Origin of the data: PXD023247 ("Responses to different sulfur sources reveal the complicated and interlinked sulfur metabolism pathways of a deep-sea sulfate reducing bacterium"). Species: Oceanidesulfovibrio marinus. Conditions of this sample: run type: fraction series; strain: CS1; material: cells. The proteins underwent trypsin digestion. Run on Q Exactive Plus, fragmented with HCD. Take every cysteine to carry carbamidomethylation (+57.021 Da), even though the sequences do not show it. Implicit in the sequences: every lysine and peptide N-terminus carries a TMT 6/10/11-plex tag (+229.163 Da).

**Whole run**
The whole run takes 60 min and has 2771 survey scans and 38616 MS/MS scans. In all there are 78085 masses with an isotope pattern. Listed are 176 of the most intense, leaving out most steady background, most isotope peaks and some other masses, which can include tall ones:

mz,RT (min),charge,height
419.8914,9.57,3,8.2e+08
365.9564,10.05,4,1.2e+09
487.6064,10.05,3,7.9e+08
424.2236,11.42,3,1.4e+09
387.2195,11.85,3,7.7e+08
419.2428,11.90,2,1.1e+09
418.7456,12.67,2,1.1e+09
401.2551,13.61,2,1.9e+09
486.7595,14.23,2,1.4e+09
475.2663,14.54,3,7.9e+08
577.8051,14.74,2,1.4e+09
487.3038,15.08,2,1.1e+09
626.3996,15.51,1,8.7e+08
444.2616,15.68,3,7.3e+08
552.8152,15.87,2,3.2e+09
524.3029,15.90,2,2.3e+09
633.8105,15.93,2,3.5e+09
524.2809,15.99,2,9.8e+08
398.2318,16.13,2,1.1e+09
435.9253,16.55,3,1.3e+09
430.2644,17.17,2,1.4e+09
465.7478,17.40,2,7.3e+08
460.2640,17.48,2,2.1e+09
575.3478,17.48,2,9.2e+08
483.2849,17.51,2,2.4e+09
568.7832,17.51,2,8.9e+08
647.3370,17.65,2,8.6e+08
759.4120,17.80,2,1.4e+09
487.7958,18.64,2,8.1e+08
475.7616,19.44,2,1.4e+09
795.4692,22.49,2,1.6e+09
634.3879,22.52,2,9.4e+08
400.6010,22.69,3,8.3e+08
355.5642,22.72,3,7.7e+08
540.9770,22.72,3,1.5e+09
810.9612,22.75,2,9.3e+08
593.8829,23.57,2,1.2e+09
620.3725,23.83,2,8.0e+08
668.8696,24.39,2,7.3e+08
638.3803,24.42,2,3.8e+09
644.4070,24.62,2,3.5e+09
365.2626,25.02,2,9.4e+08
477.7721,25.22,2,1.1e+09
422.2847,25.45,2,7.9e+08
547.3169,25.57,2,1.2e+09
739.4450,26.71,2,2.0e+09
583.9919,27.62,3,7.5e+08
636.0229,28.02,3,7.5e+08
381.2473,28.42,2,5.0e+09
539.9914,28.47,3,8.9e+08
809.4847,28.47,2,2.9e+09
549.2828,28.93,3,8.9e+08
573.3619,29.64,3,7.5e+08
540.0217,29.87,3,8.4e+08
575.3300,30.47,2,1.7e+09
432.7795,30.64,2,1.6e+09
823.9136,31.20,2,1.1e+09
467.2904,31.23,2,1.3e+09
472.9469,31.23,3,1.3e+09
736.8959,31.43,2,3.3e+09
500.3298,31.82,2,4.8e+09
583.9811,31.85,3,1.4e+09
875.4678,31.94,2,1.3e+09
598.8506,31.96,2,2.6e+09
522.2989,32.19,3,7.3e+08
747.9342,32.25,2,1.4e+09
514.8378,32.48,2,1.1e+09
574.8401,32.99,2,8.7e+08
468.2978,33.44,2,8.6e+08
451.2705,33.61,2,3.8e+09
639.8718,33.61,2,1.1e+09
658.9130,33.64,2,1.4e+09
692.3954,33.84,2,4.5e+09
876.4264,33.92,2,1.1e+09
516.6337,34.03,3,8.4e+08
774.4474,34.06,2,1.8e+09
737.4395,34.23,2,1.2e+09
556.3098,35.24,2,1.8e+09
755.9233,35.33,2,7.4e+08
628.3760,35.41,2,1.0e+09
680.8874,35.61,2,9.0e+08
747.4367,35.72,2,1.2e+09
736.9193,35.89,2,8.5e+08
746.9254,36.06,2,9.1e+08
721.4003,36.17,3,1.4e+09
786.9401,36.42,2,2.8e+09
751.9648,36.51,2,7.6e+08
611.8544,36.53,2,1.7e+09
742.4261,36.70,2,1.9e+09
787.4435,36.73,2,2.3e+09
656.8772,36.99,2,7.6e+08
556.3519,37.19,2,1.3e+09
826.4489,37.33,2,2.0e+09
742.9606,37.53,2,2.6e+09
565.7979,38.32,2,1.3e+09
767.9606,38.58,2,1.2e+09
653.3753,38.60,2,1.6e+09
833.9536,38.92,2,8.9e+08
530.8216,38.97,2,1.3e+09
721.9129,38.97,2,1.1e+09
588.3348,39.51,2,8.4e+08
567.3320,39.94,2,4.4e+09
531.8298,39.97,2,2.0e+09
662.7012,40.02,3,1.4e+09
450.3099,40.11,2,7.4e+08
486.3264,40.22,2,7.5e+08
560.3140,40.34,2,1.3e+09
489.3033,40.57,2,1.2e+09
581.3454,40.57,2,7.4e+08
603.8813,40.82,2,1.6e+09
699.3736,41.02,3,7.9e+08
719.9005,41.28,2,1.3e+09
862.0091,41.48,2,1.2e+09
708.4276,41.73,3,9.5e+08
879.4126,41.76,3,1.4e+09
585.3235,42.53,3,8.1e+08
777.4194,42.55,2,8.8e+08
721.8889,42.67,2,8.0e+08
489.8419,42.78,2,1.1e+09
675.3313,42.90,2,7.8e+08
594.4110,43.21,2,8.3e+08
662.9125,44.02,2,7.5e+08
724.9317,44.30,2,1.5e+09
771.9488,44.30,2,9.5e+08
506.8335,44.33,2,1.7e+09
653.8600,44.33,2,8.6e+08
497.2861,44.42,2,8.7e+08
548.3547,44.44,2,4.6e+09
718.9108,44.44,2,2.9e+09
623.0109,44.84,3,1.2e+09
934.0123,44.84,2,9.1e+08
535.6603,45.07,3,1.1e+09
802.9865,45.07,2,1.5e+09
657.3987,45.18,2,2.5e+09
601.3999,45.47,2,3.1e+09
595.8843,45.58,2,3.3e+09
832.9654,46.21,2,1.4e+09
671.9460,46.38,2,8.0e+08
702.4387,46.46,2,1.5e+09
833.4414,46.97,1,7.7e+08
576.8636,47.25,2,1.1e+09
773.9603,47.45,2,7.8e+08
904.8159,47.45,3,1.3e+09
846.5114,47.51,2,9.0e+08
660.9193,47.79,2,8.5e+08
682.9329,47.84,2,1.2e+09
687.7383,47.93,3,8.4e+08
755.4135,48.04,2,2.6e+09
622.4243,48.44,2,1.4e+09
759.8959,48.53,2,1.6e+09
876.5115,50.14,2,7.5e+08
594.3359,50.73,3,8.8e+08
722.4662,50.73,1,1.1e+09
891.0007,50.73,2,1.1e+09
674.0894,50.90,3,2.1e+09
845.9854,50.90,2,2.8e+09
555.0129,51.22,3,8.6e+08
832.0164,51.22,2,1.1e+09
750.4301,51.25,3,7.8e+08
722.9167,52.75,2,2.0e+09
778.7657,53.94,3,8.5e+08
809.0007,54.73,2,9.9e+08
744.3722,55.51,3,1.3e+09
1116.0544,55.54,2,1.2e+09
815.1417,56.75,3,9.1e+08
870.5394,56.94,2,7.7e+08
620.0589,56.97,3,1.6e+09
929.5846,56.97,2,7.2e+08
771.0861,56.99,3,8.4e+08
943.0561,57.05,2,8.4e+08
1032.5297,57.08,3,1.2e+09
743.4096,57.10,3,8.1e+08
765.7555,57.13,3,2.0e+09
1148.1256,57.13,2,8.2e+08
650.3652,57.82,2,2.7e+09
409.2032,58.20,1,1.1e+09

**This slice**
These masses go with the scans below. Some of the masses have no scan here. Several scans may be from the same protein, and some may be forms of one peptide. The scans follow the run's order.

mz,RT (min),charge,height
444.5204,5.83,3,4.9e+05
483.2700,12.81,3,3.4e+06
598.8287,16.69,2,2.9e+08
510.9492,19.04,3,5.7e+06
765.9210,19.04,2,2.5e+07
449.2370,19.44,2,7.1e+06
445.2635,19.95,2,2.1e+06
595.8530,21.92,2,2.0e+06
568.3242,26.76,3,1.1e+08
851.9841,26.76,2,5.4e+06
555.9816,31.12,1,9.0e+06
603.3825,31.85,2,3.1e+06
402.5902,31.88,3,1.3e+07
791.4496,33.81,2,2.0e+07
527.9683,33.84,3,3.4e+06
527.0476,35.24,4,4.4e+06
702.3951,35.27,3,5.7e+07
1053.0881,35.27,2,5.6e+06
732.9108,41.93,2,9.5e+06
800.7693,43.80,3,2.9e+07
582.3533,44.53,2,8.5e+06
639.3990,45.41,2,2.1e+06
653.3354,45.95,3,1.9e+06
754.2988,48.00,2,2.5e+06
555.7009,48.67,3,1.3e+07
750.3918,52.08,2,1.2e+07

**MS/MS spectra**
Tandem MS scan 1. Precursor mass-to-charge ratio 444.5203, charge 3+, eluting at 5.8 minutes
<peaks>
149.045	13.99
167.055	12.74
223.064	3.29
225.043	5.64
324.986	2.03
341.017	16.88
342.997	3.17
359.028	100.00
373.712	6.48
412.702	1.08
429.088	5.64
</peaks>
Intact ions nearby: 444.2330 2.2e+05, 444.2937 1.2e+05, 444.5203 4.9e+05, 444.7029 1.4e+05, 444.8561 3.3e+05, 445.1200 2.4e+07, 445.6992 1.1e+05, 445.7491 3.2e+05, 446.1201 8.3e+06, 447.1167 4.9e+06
First choice: no reliable match

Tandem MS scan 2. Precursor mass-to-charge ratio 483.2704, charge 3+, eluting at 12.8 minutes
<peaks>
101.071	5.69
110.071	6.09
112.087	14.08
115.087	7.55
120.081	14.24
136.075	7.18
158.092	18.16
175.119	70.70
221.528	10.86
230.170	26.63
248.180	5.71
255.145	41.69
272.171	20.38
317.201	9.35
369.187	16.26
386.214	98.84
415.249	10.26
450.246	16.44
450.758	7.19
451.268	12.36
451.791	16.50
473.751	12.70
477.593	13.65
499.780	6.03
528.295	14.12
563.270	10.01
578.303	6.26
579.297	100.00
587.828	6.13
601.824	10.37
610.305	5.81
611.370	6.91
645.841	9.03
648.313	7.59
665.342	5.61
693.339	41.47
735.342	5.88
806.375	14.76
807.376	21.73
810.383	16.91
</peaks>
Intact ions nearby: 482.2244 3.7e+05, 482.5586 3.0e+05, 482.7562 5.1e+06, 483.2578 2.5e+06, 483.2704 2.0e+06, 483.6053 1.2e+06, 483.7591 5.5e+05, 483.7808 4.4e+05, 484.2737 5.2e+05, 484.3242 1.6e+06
First choice: RLEQNQGFAR 0.99
Protein: Glycosyltransferase family 2 protein (E8L03_13945, A0ABX6NI99)
Interpreted peaks:
| m/z | ion |
|---|---|
| 175.12 | y(1) +R |
| 450.25 | y(4) +GFA |
| 578.30 | y(5) +Q |
| 499.78 | b(6)++ |
| 528.30 | b(7)++ +G |
| 601.82 | b(8)++ +F |
| 158.09 | y(1)-NH3 |
| 611.37 | b(3)-NH3 |
| 477.59 | parent-NH3+++ |
| 101.07 | imm Q |
| 112.09 | imm R-NH3 |
| 120.08 | imm F |
| 230.17 | whole tag |

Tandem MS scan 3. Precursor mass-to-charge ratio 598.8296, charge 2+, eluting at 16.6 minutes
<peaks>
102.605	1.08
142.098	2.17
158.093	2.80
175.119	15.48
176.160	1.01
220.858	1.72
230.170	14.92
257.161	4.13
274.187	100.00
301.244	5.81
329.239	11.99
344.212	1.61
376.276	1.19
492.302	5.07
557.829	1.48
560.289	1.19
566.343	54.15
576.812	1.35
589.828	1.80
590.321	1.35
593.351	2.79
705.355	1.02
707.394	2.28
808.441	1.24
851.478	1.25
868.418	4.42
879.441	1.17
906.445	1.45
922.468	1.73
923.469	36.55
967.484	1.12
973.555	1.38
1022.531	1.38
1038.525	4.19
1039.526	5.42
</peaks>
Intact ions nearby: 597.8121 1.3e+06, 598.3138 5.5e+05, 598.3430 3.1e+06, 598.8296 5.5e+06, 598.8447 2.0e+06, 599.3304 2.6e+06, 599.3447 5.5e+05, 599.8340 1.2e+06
First choice: VYTNTDVR 0.99
Protein: Glycerol-3-phosphate dehydrogenase [NAD(P)+] (gpsA, A0ABX6NHU0)
Interpreted peaks:
| m/z | ion |
|---|---|
| 175.12 | y(1) +R |
| 274.19 | y(2) +V |
| 705.36 | y(6) |
| 868.42 | y(7) +Y |
| 329.24 | b(1) +V |
| 492.30 | b(2) +Y |
| 593.35 | b(3) +T |
| 707.39 | b(4) +N |
| 808.44 | b(5) +T |
| 923.47 | b(6) +D |
| 1022.53 | b(7) +V |
| 158.09 | y(1)-NH3 |
| 257.16 | y(2)-NH3 |
| 906.45 | b(6)-NH3 |
| 301.24 | a(1) |
| 589.83 | parent-H2O++ |
| 230.17 | whole tag |

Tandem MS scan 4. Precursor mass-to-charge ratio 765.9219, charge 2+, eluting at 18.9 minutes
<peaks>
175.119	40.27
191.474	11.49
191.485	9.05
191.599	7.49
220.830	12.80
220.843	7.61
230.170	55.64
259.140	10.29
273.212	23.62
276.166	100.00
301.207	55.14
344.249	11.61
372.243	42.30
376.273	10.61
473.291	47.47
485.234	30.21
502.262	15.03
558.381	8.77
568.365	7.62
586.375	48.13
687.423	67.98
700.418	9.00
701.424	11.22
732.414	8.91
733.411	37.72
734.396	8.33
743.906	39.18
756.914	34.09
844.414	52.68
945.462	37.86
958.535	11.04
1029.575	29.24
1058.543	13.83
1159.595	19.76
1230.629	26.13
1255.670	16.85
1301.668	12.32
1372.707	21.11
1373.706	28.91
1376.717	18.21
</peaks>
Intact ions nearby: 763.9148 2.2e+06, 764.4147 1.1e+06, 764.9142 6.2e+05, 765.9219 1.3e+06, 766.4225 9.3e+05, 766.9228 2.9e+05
First choice: AATITPSSAPETR 0.99
Protein: Endonuclease III (nth, A0A6P1ZGH1)
Interpreted peaks:
| m/z | ion |
|---|---|
| 175.12 | y(1) +R |
| 276.17 | y(2) +T |
| 502.26 | y(4) +PE |
| 844.41 | y(8) |
| 945.46 | y(9) +T |
| 1058.54 | y(10) +I |
| 1159.60 | y(11) +T |
| 1230.63 | y(12) +A |
| 301.21 | b(1) +A |
| 372.24 | b(2) +A |
| 473.29 | b(3) +T |
| 586.38 | b(4) +I |
| 687.42 | b(5) +T |
| 958.54 | b(8) +PSS |
| 1029.58 | b(9) +A |
| 1255.67 | b(11) +PE |
| 259.14 | y(2)-NH3 |
| 485.23 | y(4)-NH3 |
| 568.37 | b(4)-H2O |
| 273.21 | a(1) |
| 344.25 | a(2) |
| 558.38 | a(4) |
| 756.91 | parent-H2O++ |
| 230.17 | whole tag |

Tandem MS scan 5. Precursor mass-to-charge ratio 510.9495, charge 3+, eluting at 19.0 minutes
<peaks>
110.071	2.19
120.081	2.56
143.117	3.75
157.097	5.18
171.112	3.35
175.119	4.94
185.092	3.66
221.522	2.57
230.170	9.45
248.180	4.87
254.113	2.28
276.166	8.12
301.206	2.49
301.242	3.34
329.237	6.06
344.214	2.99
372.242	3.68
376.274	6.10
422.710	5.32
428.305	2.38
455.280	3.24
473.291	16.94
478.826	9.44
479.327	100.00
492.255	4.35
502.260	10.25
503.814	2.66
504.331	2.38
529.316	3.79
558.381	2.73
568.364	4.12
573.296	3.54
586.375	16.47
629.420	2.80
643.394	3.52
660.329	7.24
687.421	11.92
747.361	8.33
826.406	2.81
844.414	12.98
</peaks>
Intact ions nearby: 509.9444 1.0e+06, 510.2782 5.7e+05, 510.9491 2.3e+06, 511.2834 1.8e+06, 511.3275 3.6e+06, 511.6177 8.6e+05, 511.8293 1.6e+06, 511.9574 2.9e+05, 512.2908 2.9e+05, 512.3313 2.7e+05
The same neutral mass as scan 4, at another charge and at about the same time. The peaks in common include scan 4's b(2), b(3), b(4), b(5), y(1), y(2), y(4) and y(8).
First choice: AATITPSSAPETR 0.99
Protein: Endonuclease III (nth, A0A6P1ZGH1)
Interpreted peaks:
| m/z | ion |
|---|---|
| 175.12 | y(1) +R |
| 276.17 | y(2) +T |
| 502.26 | y(4) +PE |
| 573.30 | y(5) +A |
| 660.33 | y(6) +S |
| 747.36 | y(7) +S |
| 844.41 | y(8) +P |
| 422.71 | y(8)++ |
| 301.21 | b(1) +A |
| 372.24 | b(2) +A |
| 473.29 | b(3) +T |
| 586.38 | b(4) +I |
| 687.42 | b(5) +T |
| 826.41 | y(8)-H2O |
| 455.28 | b(3)-H2O |
| 568.36 | b(4)-H2O |
| 558.38 | a(4) |
| 230.17 | whole tag |

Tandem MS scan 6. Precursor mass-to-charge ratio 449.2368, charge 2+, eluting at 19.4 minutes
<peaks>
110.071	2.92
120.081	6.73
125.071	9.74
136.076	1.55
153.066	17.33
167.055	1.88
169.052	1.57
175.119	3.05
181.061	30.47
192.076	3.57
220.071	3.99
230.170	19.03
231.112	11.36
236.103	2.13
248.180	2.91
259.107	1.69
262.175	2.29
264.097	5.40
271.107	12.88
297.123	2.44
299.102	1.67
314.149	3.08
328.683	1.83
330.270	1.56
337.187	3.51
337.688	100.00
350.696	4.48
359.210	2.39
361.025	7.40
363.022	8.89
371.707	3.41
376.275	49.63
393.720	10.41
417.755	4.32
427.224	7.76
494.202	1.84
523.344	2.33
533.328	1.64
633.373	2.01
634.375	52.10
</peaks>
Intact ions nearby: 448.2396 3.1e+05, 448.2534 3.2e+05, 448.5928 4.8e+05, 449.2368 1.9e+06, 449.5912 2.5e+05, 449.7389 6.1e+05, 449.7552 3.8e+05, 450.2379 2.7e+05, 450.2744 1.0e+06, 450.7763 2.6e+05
First choice: no confident match

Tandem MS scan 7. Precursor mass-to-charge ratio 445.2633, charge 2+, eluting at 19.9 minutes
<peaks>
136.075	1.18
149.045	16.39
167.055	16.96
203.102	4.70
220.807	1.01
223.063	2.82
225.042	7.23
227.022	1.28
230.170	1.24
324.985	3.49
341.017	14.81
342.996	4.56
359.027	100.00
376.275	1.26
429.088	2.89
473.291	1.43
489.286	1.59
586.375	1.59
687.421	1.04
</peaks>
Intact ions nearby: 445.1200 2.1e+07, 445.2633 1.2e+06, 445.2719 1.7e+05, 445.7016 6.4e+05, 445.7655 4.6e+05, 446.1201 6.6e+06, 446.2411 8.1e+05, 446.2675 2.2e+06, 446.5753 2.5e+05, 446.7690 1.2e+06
Relative to scan 5, this peptide measures about 641.31 Da lighter. Recurring here: scan 5's b(3), b(4) and b(5). Moved by the same mass: scan 5's y(8) to 203.10 (y(2) here).
First choice: AATITPS 0.65; alternatively another sequence or form 0.35
Protein: Endonuclease III (nth, A0A6P1ZGH1), if the peptide is right
Interpreted peaks:
| m/z | ion |
|---|---|
| 203.10 | y(2) +PS |
| 473.29 | b(3) +AAT |
| 586.38 | b(4) +I |
| 687.42 | b(5) +T |
| 230.17 | whole tag |

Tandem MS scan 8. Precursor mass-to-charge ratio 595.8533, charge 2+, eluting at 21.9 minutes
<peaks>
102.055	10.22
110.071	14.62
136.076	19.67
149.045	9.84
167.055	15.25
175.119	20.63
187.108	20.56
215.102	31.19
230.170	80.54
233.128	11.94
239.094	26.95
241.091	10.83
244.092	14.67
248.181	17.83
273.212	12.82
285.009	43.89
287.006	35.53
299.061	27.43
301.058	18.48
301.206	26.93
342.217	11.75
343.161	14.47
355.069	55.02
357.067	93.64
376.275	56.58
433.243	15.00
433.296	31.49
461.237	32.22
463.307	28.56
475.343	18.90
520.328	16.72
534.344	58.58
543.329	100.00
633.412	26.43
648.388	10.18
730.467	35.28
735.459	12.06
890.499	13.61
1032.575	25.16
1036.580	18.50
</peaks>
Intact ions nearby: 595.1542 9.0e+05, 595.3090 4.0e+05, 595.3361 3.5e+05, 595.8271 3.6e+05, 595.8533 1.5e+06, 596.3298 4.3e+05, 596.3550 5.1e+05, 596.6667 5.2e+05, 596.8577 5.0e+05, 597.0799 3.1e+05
First choice: ACPSLGK 0.98
Protein: Glycosyltransferase family 2 protein (E8L03_13945, A0ABX6NI99)
Interpreted peaks:
| m/z | ion |
|---|---|
| 376.28 | y(1) +K |
| 433.30 | y(2) +G |
| 633.41 | y(4) +SL |
| 730.47 | y(5) +P |
| 890.50 | y(6) +C |
| 301.21 | b(1) +A |
| 461.24 | b(2) +C |
| 273.21 | a(1) |
| 433.24 | a(2) |
| 230.17 | whole tag |

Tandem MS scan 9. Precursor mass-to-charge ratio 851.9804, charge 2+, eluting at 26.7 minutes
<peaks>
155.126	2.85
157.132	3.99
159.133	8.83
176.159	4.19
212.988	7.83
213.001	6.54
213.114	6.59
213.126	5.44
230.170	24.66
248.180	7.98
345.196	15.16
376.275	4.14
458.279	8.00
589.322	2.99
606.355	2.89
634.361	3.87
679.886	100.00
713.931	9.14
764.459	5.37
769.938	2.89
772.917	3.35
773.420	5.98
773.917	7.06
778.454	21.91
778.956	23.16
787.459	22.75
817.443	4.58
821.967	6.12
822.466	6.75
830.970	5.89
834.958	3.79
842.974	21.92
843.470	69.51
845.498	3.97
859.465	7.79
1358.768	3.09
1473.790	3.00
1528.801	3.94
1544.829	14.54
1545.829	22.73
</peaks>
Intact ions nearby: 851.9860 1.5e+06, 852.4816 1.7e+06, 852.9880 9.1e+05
First choice: DLMNRPLKEE 0.99
Protein: Glycerol-3-phosphate dehydrogenase [NAD(P)+] (gpsA, A0ABX6NHU0)
Interpreted peaks:
| m/z | ion |
|---|---|
| 634.36 | y(3) +KEE |
| 1358.77 | y(9) |
| 679.89 | y(9)++ |
| 345.20 | b(1) +D |
| 458.28 | b(2) +L |
| 589.32 | b(3) +M |
| 859.47 | b(5) +NR |
| 713.93 | b(8)++ +PLK |
| 778.45 | b(9)++ +E |
| 769.94 | b(9)-NH3++ |
| 842.97 | parent-H2O++ |
| 843.47 | parent-NH3++ |
| 230.17 | whole tag |
| 778.96 | b(9)++ M+1 |

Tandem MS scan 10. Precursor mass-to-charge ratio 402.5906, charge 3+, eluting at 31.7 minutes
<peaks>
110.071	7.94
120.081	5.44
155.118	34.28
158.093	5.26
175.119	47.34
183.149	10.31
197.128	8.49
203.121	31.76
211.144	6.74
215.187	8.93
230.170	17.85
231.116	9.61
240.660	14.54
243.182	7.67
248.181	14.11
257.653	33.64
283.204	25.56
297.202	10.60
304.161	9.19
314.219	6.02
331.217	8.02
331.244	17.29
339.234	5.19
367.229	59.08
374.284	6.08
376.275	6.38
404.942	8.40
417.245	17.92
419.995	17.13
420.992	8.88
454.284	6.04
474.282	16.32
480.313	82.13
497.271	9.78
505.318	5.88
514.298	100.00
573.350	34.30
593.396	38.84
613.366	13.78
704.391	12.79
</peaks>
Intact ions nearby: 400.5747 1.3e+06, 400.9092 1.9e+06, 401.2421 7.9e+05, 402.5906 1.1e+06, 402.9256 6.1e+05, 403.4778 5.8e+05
First choice: HLLVPLER 0.99
Protein: General secretion pathway protein GspE (DQK91_08705, A0A6P1ZHJ6)
Interpreted peaks:
| m/z | ion |
|---|---|
| 175.12 | y(1) +R |
| 304.16 | y(2) +E |
| 417.25 | y(3) +L |
| 514.30 | y(4) +P |
| 257.65 | y(4)++ |
| 613.37 | y(5) +V |
| 367.23 | b(1) +H |
| 480.31 | b(2) +L |
| 240.66 | b(2)++ |
| 593.40 | b(3) +L |
| 297.20 | b(3)++ |
| 158.09 | y(1)-NH3 |
| 497.27 | y(4)-NH3 |
| 339.23 | a(1) |
| 183.15 | PL-CO internal |
| 197.13 | VP internal |
| 211.14 | PL internal |
| 110.07 | imm H |
| 230.17 | whole tag |

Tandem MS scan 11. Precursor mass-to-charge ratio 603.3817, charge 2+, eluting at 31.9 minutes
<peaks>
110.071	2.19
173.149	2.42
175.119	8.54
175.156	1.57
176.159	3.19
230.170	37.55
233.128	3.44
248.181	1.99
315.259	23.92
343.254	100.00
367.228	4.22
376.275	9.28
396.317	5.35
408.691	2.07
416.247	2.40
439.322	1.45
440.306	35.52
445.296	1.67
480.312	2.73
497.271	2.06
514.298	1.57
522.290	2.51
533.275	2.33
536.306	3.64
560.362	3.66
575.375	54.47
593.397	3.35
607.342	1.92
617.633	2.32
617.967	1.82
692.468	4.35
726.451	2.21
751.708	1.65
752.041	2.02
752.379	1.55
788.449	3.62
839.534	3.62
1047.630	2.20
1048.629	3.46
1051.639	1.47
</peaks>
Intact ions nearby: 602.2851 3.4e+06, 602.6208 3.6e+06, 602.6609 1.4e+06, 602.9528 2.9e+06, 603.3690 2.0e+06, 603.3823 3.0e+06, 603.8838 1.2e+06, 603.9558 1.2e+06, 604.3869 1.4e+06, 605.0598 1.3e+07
Same neutral mass as scan 10, at another charge and at about the same time. Shared peaks include scan 10's b(1), b(2), b(3), y(1) and y(4).
First choice: HLLVPLER 0.90
Protein: General secretion pathway protein GspE (DQK91_08705, A0A6P1ZHJ6)
Interpreted peaks:
| m/z | ion |
|---|---|
| 175.12 | y(1) +R |
| 514.30 | y(4) +PLE |
| 726.45 | y(6) +LV |
| 839.53 | y(7) +L |
| 367.23 | b(1) +H |
| 480.31 | b(2) +L |
| 593.40 | b(3) +L |
| 692.47 | b(4) +V |
| 497.27 | y(4)-NH3 |
| 110.07 | imm H |
| 230.17 | whole tag |

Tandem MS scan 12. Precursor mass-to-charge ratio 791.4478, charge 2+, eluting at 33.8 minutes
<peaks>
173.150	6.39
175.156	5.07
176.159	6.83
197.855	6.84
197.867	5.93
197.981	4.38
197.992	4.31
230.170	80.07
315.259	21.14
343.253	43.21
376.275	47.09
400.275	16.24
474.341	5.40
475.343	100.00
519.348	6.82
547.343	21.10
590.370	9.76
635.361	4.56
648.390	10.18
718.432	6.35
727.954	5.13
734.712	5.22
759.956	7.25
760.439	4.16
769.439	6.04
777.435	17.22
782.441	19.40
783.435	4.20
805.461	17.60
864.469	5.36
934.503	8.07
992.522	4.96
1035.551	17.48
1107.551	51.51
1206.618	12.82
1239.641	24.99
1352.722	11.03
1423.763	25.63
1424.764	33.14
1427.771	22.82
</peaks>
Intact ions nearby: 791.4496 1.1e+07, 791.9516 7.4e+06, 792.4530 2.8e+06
First choice: LGFTESQDVK 0.99
Protein: Endonuclease III (nth, A0A6P1ZGH1)
Interpreted peaks:
| m/z | ion |
|---|---|
| 376.28 | y(1) +K |
| 475.34 | y(2) +V |
| 590.37 | y(3) +D |
| 718.43 | y(4) +Q |
| 805.46 | y(5) +S |
| 934.50 | y(6) +E |
| 1035.55 | y(7) +T |
| 1239.64 | y(9) +GF |
| 343.25 | b(1) +L |
| 400.28 | b(2) +G |
| 547.34 | b(3) +F |
| 648.39 | b(4) +T |
| 777.44 | b(5) +E |
| 864.47 | b(6) +S |
| 992.52 | b(7) +Q |
| 1107.55 | b(8) +D |
| 1206.62 | b(9) +V |
| 315.26 | a(1) |
| 519.35 | a(3) |
| 782.44 | parent-H2O++ |
| 230.17 | whole tag |

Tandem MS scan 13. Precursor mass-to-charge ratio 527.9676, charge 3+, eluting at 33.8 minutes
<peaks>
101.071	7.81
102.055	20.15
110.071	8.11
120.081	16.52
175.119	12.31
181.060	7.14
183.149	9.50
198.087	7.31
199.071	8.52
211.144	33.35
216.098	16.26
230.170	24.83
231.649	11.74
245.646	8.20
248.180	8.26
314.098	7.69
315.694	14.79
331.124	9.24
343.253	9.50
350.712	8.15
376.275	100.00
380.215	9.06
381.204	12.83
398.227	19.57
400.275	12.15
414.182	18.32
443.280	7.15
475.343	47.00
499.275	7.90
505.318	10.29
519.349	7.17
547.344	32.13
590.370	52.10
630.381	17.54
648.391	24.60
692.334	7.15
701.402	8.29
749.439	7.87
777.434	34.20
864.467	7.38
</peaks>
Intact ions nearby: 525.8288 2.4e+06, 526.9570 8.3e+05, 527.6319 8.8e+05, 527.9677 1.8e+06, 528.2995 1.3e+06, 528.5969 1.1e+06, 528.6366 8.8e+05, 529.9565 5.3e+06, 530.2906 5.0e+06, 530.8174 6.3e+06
The same neutral mass as scan 12, in a different charge state and at about the same time. Recurring here: that scan's b(2), b(3), b(4), b(5), b(6), y(1), y(2) and y(3).
First choice: LGFTESQDVK 0.99
Protein: Endonuclease III (nth, A0A6P1ZGH1)
Interpreted peaks:
| m/z | ion |
|---|---|
| 376.28 | y(1) +K |
| 475.34 | y(2) +V |
| 590.37 | y(3) +D |
| 343.25 | b(1) +L |
| 400.28 | b(2) +G |
| 547.34 | b(3) +F |
| 648.39 | b(4) +T |
| 777.43 | b(5) +E |
| 864.47 | b(6) +S |
| 701.40 | y(4)-NH3 |
| 350.71 | y(4)-H2O++ |
| 630.38 | b(4)-H2O |
| 519.35 | a(3) |
| 749.44 | a(5) |
| 198.09 | SQ-H2O internal |
| 216.10 | SQ internal |
| 331.12 | SQD internal |
| 101.07 | imm Q |
| 102.06 | imm E |
| 120.08 | imm F |
| 230.17 | whole tag |

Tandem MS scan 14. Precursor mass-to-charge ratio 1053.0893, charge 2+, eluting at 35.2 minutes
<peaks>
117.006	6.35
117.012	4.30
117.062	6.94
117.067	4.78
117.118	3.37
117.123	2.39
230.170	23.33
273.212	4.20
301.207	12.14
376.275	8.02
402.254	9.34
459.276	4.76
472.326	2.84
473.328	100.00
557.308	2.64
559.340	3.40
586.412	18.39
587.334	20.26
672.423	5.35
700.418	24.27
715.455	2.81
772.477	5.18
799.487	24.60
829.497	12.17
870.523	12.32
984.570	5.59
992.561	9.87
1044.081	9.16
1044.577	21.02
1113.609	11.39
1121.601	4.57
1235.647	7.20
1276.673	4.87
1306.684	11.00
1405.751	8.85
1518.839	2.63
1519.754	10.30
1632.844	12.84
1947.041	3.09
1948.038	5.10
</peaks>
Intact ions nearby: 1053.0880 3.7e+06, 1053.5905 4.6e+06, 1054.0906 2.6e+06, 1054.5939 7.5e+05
First choice: ATGQIVANEYGGELPK 0.99
Protein: Endonuclease III (nth, A0A6P1ZGH1)
Interpreted peaks:
| m/z | ion |
|---|---|
| 376.28 | y(1) +K |
| 473.33 | y(2) +P |
| 586.41 | y(3) +L |
| 715.46 | y(4) +E |
| 772.48 | y(5) +G |
| 829.50 | y(6) +G |
| 992.56 | y(7) +Y |
| 1121.60 | y(8) +E |
| 1235.65 | y(9) +N |
| 1306.68 | y(10) +A |
| 1405.75 | y(11) +V |
| 1518.84 | y(12) +I |
| 301.21 | b(1) +A |
| 402.25 | b(2) +T |
| 459.28 | b(3) +G |
| 587.33 | b(4) +Q |
| 700.42 | b(5) +I |
| 799.49 | b(6) +V |
| 870.52 | b(7) +A |
| 984.57 | b(8) +N |
| 1113.61 | b(9) +E |
| 1276.67 | b(10) +Y |
| 1519.75 | b(13) +GGE |
| 1632.84 | b(14) +L |
| 273.21 | a(1) |
| 559.34 | a(4) |
| 672.42 | a(5) |
| 1044.08 | parent-H2O++ |
| 1044.58 | parent-NH3++ |
| 230.17 | whole tag |

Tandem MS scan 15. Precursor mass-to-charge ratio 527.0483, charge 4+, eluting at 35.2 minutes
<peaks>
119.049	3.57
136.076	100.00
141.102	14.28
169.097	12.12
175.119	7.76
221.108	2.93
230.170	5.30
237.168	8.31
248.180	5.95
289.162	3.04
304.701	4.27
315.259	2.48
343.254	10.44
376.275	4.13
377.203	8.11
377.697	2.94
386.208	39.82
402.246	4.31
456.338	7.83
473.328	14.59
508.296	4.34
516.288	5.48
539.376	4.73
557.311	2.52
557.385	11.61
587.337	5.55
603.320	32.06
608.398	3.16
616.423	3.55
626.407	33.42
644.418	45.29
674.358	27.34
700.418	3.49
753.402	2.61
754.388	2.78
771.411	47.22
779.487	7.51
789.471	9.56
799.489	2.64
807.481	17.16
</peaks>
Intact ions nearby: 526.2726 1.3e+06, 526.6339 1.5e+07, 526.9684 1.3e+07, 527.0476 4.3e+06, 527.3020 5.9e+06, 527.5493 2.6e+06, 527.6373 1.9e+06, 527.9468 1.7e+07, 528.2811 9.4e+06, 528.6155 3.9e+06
The same neutral mass as scan 14, in a different charge state and at about the same time. The peaks in common include scan 14's b(4), b(5), b(6), y(1) and y(2).
First choice: ATGQIVANEYGGELPK 0.90
Protein: Endonuclease III (nth, A0A6P1ZGH1)
Interpreted peaks:
| m/z | ion |
|---|---|
| 376.28 | y(1) +K |
| 473.33 | y(2) +P |
| 237.17 | y(2)++ |
| 587.34 | b(4) |
| 700.42 | b(5) +I |
| 799.49 | b(6) +V |
| 136.08 | imm Y |
| 230.17 | whole tag |

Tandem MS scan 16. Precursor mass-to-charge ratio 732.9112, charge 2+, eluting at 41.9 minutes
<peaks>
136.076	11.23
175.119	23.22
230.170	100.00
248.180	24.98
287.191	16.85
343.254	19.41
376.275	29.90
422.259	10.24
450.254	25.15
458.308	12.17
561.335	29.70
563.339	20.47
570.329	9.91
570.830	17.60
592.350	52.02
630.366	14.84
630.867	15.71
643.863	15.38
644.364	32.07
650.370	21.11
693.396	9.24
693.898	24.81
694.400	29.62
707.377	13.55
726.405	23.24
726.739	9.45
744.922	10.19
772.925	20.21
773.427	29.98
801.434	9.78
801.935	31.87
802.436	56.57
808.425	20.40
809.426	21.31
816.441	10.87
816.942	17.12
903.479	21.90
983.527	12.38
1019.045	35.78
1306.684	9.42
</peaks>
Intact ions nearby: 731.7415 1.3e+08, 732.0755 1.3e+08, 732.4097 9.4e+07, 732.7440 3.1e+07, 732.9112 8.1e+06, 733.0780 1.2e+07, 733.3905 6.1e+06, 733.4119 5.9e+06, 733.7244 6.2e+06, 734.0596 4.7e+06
First choice: LLSNMDISVSR as its M+1 isotope 0.60; alternatively another sequence or form 0.40
Protein: General secretion pathway protein GspE (DQK91_08705, A0A6P1ZHJ6), if the peptide is right
Interpreted peaks:
| m/z | ion |
|---|---|
| 175.12 | y(1) +R |
| 561.34 | y(5) |
| 343.25 | b(1) +L |
| 903.48 | b(6) |
| 230.17 | whole tag |

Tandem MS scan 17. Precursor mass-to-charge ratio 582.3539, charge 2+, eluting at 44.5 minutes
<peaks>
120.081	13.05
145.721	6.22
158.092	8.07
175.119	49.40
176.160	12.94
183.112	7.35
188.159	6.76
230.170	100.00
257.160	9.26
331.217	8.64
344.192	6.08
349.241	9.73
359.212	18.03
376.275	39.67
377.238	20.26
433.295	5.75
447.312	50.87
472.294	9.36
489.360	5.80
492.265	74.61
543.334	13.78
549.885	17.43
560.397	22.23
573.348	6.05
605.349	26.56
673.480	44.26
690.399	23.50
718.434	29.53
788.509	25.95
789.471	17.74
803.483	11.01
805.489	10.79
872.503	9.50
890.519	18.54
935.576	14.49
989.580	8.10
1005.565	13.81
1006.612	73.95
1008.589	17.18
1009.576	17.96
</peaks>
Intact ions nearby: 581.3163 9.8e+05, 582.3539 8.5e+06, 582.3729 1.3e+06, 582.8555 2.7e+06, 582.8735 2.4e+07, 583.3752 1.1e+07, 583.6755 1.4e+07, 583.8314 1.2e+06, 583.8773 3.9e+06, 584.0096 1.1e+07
First choice: ELAFLSVR 0.99
Protein: Diguanylate phosphodiesterase (DQK91_03345, A0A6P1ZJC7)
Interpreted peaks:
| m/z | ion |
|---|---|
| 175.12 | y(1) +R |
| 805.49 | y(7) |
| 359.21 | b(1) +E |
| 472.29 | b(2) +L |
| 543.33 | b(3) +A |
| 690.40 | b(4) +F |
| 803.48 | b(5) +L |
| 890.52 | b(6) +S |
| 989.58 | b(7) +V |
| 158.09 | y(1)-NH3 |
| 257.16 | y(2)-NH3 |
| 344.19 | y(3)-NH3 |
| 872.50 | b(6)-H2O |
| 331.22 | a(1) |
| 573.35 | parent-H2O++ |
| 120.08 | imm F |
| 230.17 | whole tag |

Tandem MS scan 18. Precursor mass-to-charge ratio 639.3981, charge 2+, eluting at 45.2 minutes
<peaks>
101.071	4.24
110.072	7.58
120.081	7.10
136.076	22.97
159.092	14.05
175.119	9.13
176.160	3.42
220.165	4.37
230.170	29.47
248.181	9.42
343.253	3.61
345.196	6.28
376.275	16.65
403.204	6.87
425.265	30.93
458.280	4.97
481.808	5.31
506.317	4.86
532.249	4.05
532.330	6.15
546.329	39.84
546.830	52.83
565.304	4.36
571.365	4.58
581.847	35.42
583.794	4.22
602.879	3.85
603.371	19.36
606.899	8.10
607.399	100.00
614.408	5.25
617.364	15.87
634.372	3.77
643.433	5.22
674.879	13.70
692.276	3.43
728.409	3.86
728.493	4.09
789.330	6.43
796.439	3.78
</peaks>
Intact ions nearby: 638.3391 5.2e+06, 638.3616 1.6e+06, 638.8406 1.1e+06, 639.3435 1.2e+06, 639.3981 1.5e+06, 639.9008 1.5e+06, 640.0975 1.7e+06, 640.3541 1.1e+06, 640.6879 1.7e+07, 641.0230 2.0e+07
First choice: DLLM(+15.99)ALK 0.90
Protein: Cardiolipin synthase (cls, A0A6P1ZC37)
Interpreted peaks:
| m/z | ion |
|---|---|
| 376.28 | y(1) +K |
| 345.20 | b(1) +D |
| 458.28 | b(2) +L |
| 571.37 | b(3) +L |
| 643.43 | y(4)-CH4SO |
| 607.40 | parent-CH4SO++ |
| 230.17 | whole tag |

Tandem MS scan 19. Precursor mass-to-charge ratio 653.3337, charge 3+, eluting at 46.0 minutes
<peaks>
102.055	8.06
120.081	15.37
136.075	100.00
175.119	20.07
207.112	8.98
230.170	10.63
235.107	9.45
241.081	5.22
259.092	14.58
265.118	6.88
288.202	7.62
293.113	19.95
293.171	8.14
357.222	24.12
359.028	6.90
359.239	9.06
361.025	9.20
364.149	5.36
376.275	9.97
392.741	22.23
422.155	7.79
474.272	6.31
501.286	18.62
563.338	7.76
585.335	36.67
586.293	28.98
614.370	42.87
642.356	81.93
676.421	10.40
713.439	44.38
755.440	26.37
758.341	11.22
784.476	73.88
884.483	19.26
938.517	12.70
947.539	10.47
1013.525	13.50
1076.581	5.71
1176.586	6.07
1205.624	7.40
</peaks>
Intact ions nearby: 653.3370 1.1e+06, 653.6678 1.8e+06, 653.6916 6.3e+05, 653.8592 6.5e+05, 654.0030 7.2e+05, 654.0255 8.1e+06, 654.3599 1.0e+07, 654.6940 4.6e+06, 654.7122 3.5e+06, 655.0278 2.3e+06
First choice: not identified
Several fragments fit a peptide of similar m/z: AAEIVAYEELGPEAIR [z=3] - y(1) 175.12, y(2) 288.20, y(3) 359.24, b(3) 501.29, y(5) 585.34, b(4) 614.37, y(6) 642.36, b(5) 713.44, y(7) 755.44, b(6) 784.48, y(8) 884.48, b(7) 947.54, y(9) 1013.53, b(8) 1076.58, y(10) 1176.59, b(9) 1205.62

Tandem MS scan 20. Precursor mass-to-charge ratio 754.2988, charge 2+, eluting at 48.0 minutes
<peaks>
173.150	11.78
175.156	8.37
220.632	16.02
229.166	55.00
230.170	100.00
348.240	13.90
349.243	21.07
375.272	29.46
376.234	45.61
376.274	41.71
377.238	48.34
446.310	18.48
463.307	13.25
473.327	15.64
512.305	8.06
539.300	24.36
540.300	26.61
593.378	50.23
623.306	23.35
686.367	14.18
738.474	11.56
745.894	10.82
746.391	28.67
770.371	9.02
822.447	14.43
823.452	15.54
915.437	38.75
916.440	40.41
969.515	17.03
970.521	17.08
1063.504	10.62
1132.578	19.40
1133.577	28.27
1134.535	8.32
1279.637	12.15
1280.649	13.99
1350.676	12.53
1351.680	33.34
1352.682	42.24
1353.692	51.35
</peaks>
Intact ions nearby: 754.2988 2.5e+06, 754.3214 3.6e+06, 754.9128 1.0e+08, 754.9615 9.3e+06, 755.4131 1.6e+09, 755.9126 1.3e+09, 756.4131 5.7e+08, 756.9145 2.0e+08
First choice: no reliable match

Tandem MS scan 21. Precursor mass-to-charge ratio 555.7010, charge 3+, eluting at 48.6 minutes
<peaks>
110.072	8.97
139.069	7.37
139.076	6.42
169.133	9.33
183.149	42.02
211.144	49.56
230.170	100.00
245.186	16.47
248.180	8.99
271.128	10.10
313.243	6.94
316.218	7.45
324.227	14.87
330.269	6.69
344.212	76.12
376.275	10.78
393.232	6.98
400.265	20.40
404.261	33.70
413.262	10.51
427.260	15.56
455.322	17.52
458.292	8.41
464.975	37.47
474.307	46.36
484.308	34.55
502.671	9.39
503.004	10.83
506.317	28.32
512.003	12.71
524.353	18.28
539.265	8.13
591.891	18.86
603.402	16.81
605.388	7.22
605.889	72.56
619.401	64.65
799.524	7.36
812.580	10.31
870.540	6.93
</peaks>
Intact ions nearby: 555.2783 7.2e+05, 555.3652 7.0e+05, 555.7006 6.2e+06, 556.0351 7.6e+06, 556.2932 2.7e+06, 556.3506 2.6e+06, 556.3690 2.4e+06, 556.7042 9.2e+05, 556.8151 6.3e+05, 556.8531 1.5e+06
First choice: YLLPHKPIIL 0.99
Protein: Glycerol-3-phosphate dehydrogenase [NAD(P)+] (gpsA, A0ABX6NHU0)
Interpreted peaks:
| m/z | ion |
|---|---|
| 245.19 | y(2) +IL |
| 455.32 | y(4) +PI |
| 812.58 | y(5) +K |
| 393.23 | b(1) +Y |
| 506.32 | b(2) +L |
| 619.40 | b(3) +L |
| 427.26 | b(5)++ +PH |
| 605.89 | b(6)++ +K |
| 324.23 | LLP internal |
| 110.07 | imm H |
| 230.17 | whole tag |

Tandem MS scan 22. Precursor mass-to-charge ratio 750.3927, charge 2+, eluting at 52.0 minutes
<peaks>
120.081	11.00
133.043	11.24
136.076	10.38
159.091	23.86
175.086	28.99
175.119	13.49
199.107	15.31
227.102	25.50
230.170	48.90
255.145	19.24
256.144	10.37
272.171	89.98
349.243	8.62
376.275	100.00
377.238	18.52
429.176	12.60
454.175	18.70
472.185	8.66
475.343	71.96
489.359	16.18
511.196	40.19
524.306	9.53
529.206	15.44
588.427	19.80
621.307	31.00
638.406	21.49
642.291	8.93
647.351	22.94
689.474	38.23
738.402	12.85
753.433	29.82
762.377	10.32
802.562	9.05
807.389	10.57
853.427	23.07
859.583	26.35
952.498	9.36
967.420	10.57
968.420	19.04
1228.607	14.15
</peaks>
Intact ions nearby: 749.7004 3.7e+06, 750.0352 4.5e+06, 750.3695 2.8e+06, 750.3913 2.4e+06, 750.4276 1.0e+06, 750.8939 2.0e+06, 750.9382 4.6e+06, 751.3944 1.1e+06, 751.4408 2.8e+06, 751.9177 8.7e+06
First choice: FFVDDVFEPR 0.99
Protein: Ribosomal RNA large subunit methyltransferase E (rlmE, A0A6P1ZIQ4)
Interpreted peaks:
| m/z | ion |
|---|---|
| 175.12 | y(1) +R |
| 272.17 | y(2) +P |
| 647.35 | y(5) +VFE |
| 762.38 | y(6) +D |
| 377.24 | b(1) +F |
| 524.31 | b(2) +F |
| 738.40 | b(4) +VD |
| 853.43 | b(5) +D |
| 952.50 | b(6) +V |
| 1228.61 | b(8) +FE |
| 255.15 | y(2)-NH3 |
| 349.24 | a(1) |
| 120.08 | imm F |
| 230.17 | whole tag |

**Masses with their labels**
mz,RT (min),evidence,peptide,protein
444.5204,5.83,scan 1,unassigned,-
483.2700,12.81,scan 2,RLEQNQGFAR,Glycosyltransferase family 2 protein (A0ABX6NI99)
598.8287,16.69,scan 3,VYTNTDVR,gpsA
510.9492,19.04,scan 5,AATITPSSAPETR,nth
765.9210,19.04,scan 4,AATITPSSAPETR,nth
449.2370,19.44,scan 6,unassigned,-
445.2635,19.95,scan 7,AATITPS (uncertain),"nth, if the peptide is right"
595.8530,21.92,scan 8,ACPSLGK,Glycosyltransferase family 2 protein (A0ABX6NI99)
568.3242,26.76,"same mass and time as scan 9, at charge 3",DLMNRPLKEE,gpsA
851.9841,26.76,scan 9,DLMNRPLKEE,gpsA
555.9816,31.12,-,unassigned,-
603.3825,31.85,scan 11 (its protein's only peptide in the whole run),HLLVPLER,General secretion pathway protein GspE (A0A6P1ZHJ6) (rests on one peptide)
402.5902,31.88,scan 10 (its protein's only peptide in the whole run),HLLVPLER,General secretion pathway protein GspE (A0A6P1ZHJ6) (rests on one peptide)
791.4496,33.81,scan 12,LGFTESQDVK,nth
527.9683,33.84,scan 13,LGFTESQDVK,nth
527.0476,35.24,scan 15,ATGQIVANEYGGELPK,nth
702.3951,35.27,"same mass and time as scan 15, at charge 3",ATGQIVANEYGGELPK,nth
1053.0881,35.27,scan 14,ATGQIVANEYGGELPK,nth
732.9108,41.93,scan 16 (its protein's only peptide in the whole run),LLSNMDISVSR as its M+1 isotope (uncertain),"General secretion pathway protein GspE (A0A6P1ZHJ6), if the peptide is right (rests on one peptide)"
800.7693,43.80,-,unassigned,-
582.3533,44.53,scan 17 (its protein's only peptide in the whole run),ELAFLSVR,Diguanylate phosphodiesterase (A0A6P1ZJC7) (rests on one peptide)
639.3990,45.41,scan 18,DLLM(+15.99)ALK,cls
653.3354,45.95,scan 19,unassigned,-
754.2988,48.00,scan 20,unassigned,-
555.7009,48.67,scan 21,YLLPHKPIIL,gpsA
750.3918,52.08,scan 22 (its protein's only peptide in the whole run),FFVDDVFEPR,rlmE (rests on one peptide)

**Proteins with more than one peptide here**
- Scans 2 and 8: 2 peptides of Glycosyltransferase family 2 protein (E8L03_13945, A0ABX6NI99). These scans cover residues 115-121 and 132-141 of its 472 residues.
- Scans 3, 9 and 21: 3 peptides of Glycerol-3-phosphate dehydrogenase [NAD(P)+] (gpsA, A0ABX6NHU0). These scans cover residues 92-101, 174-181 and 321-330 of its 330 residues.
- Scans 4, 5, 12, 13, 14 and 15: 3 peptides of Endonuclease III (nth, A0A6P1ZGH1). These scans cover residues 2-14, 100-115 and 158-167 of its 218 residues. Scan 7 may belong here too.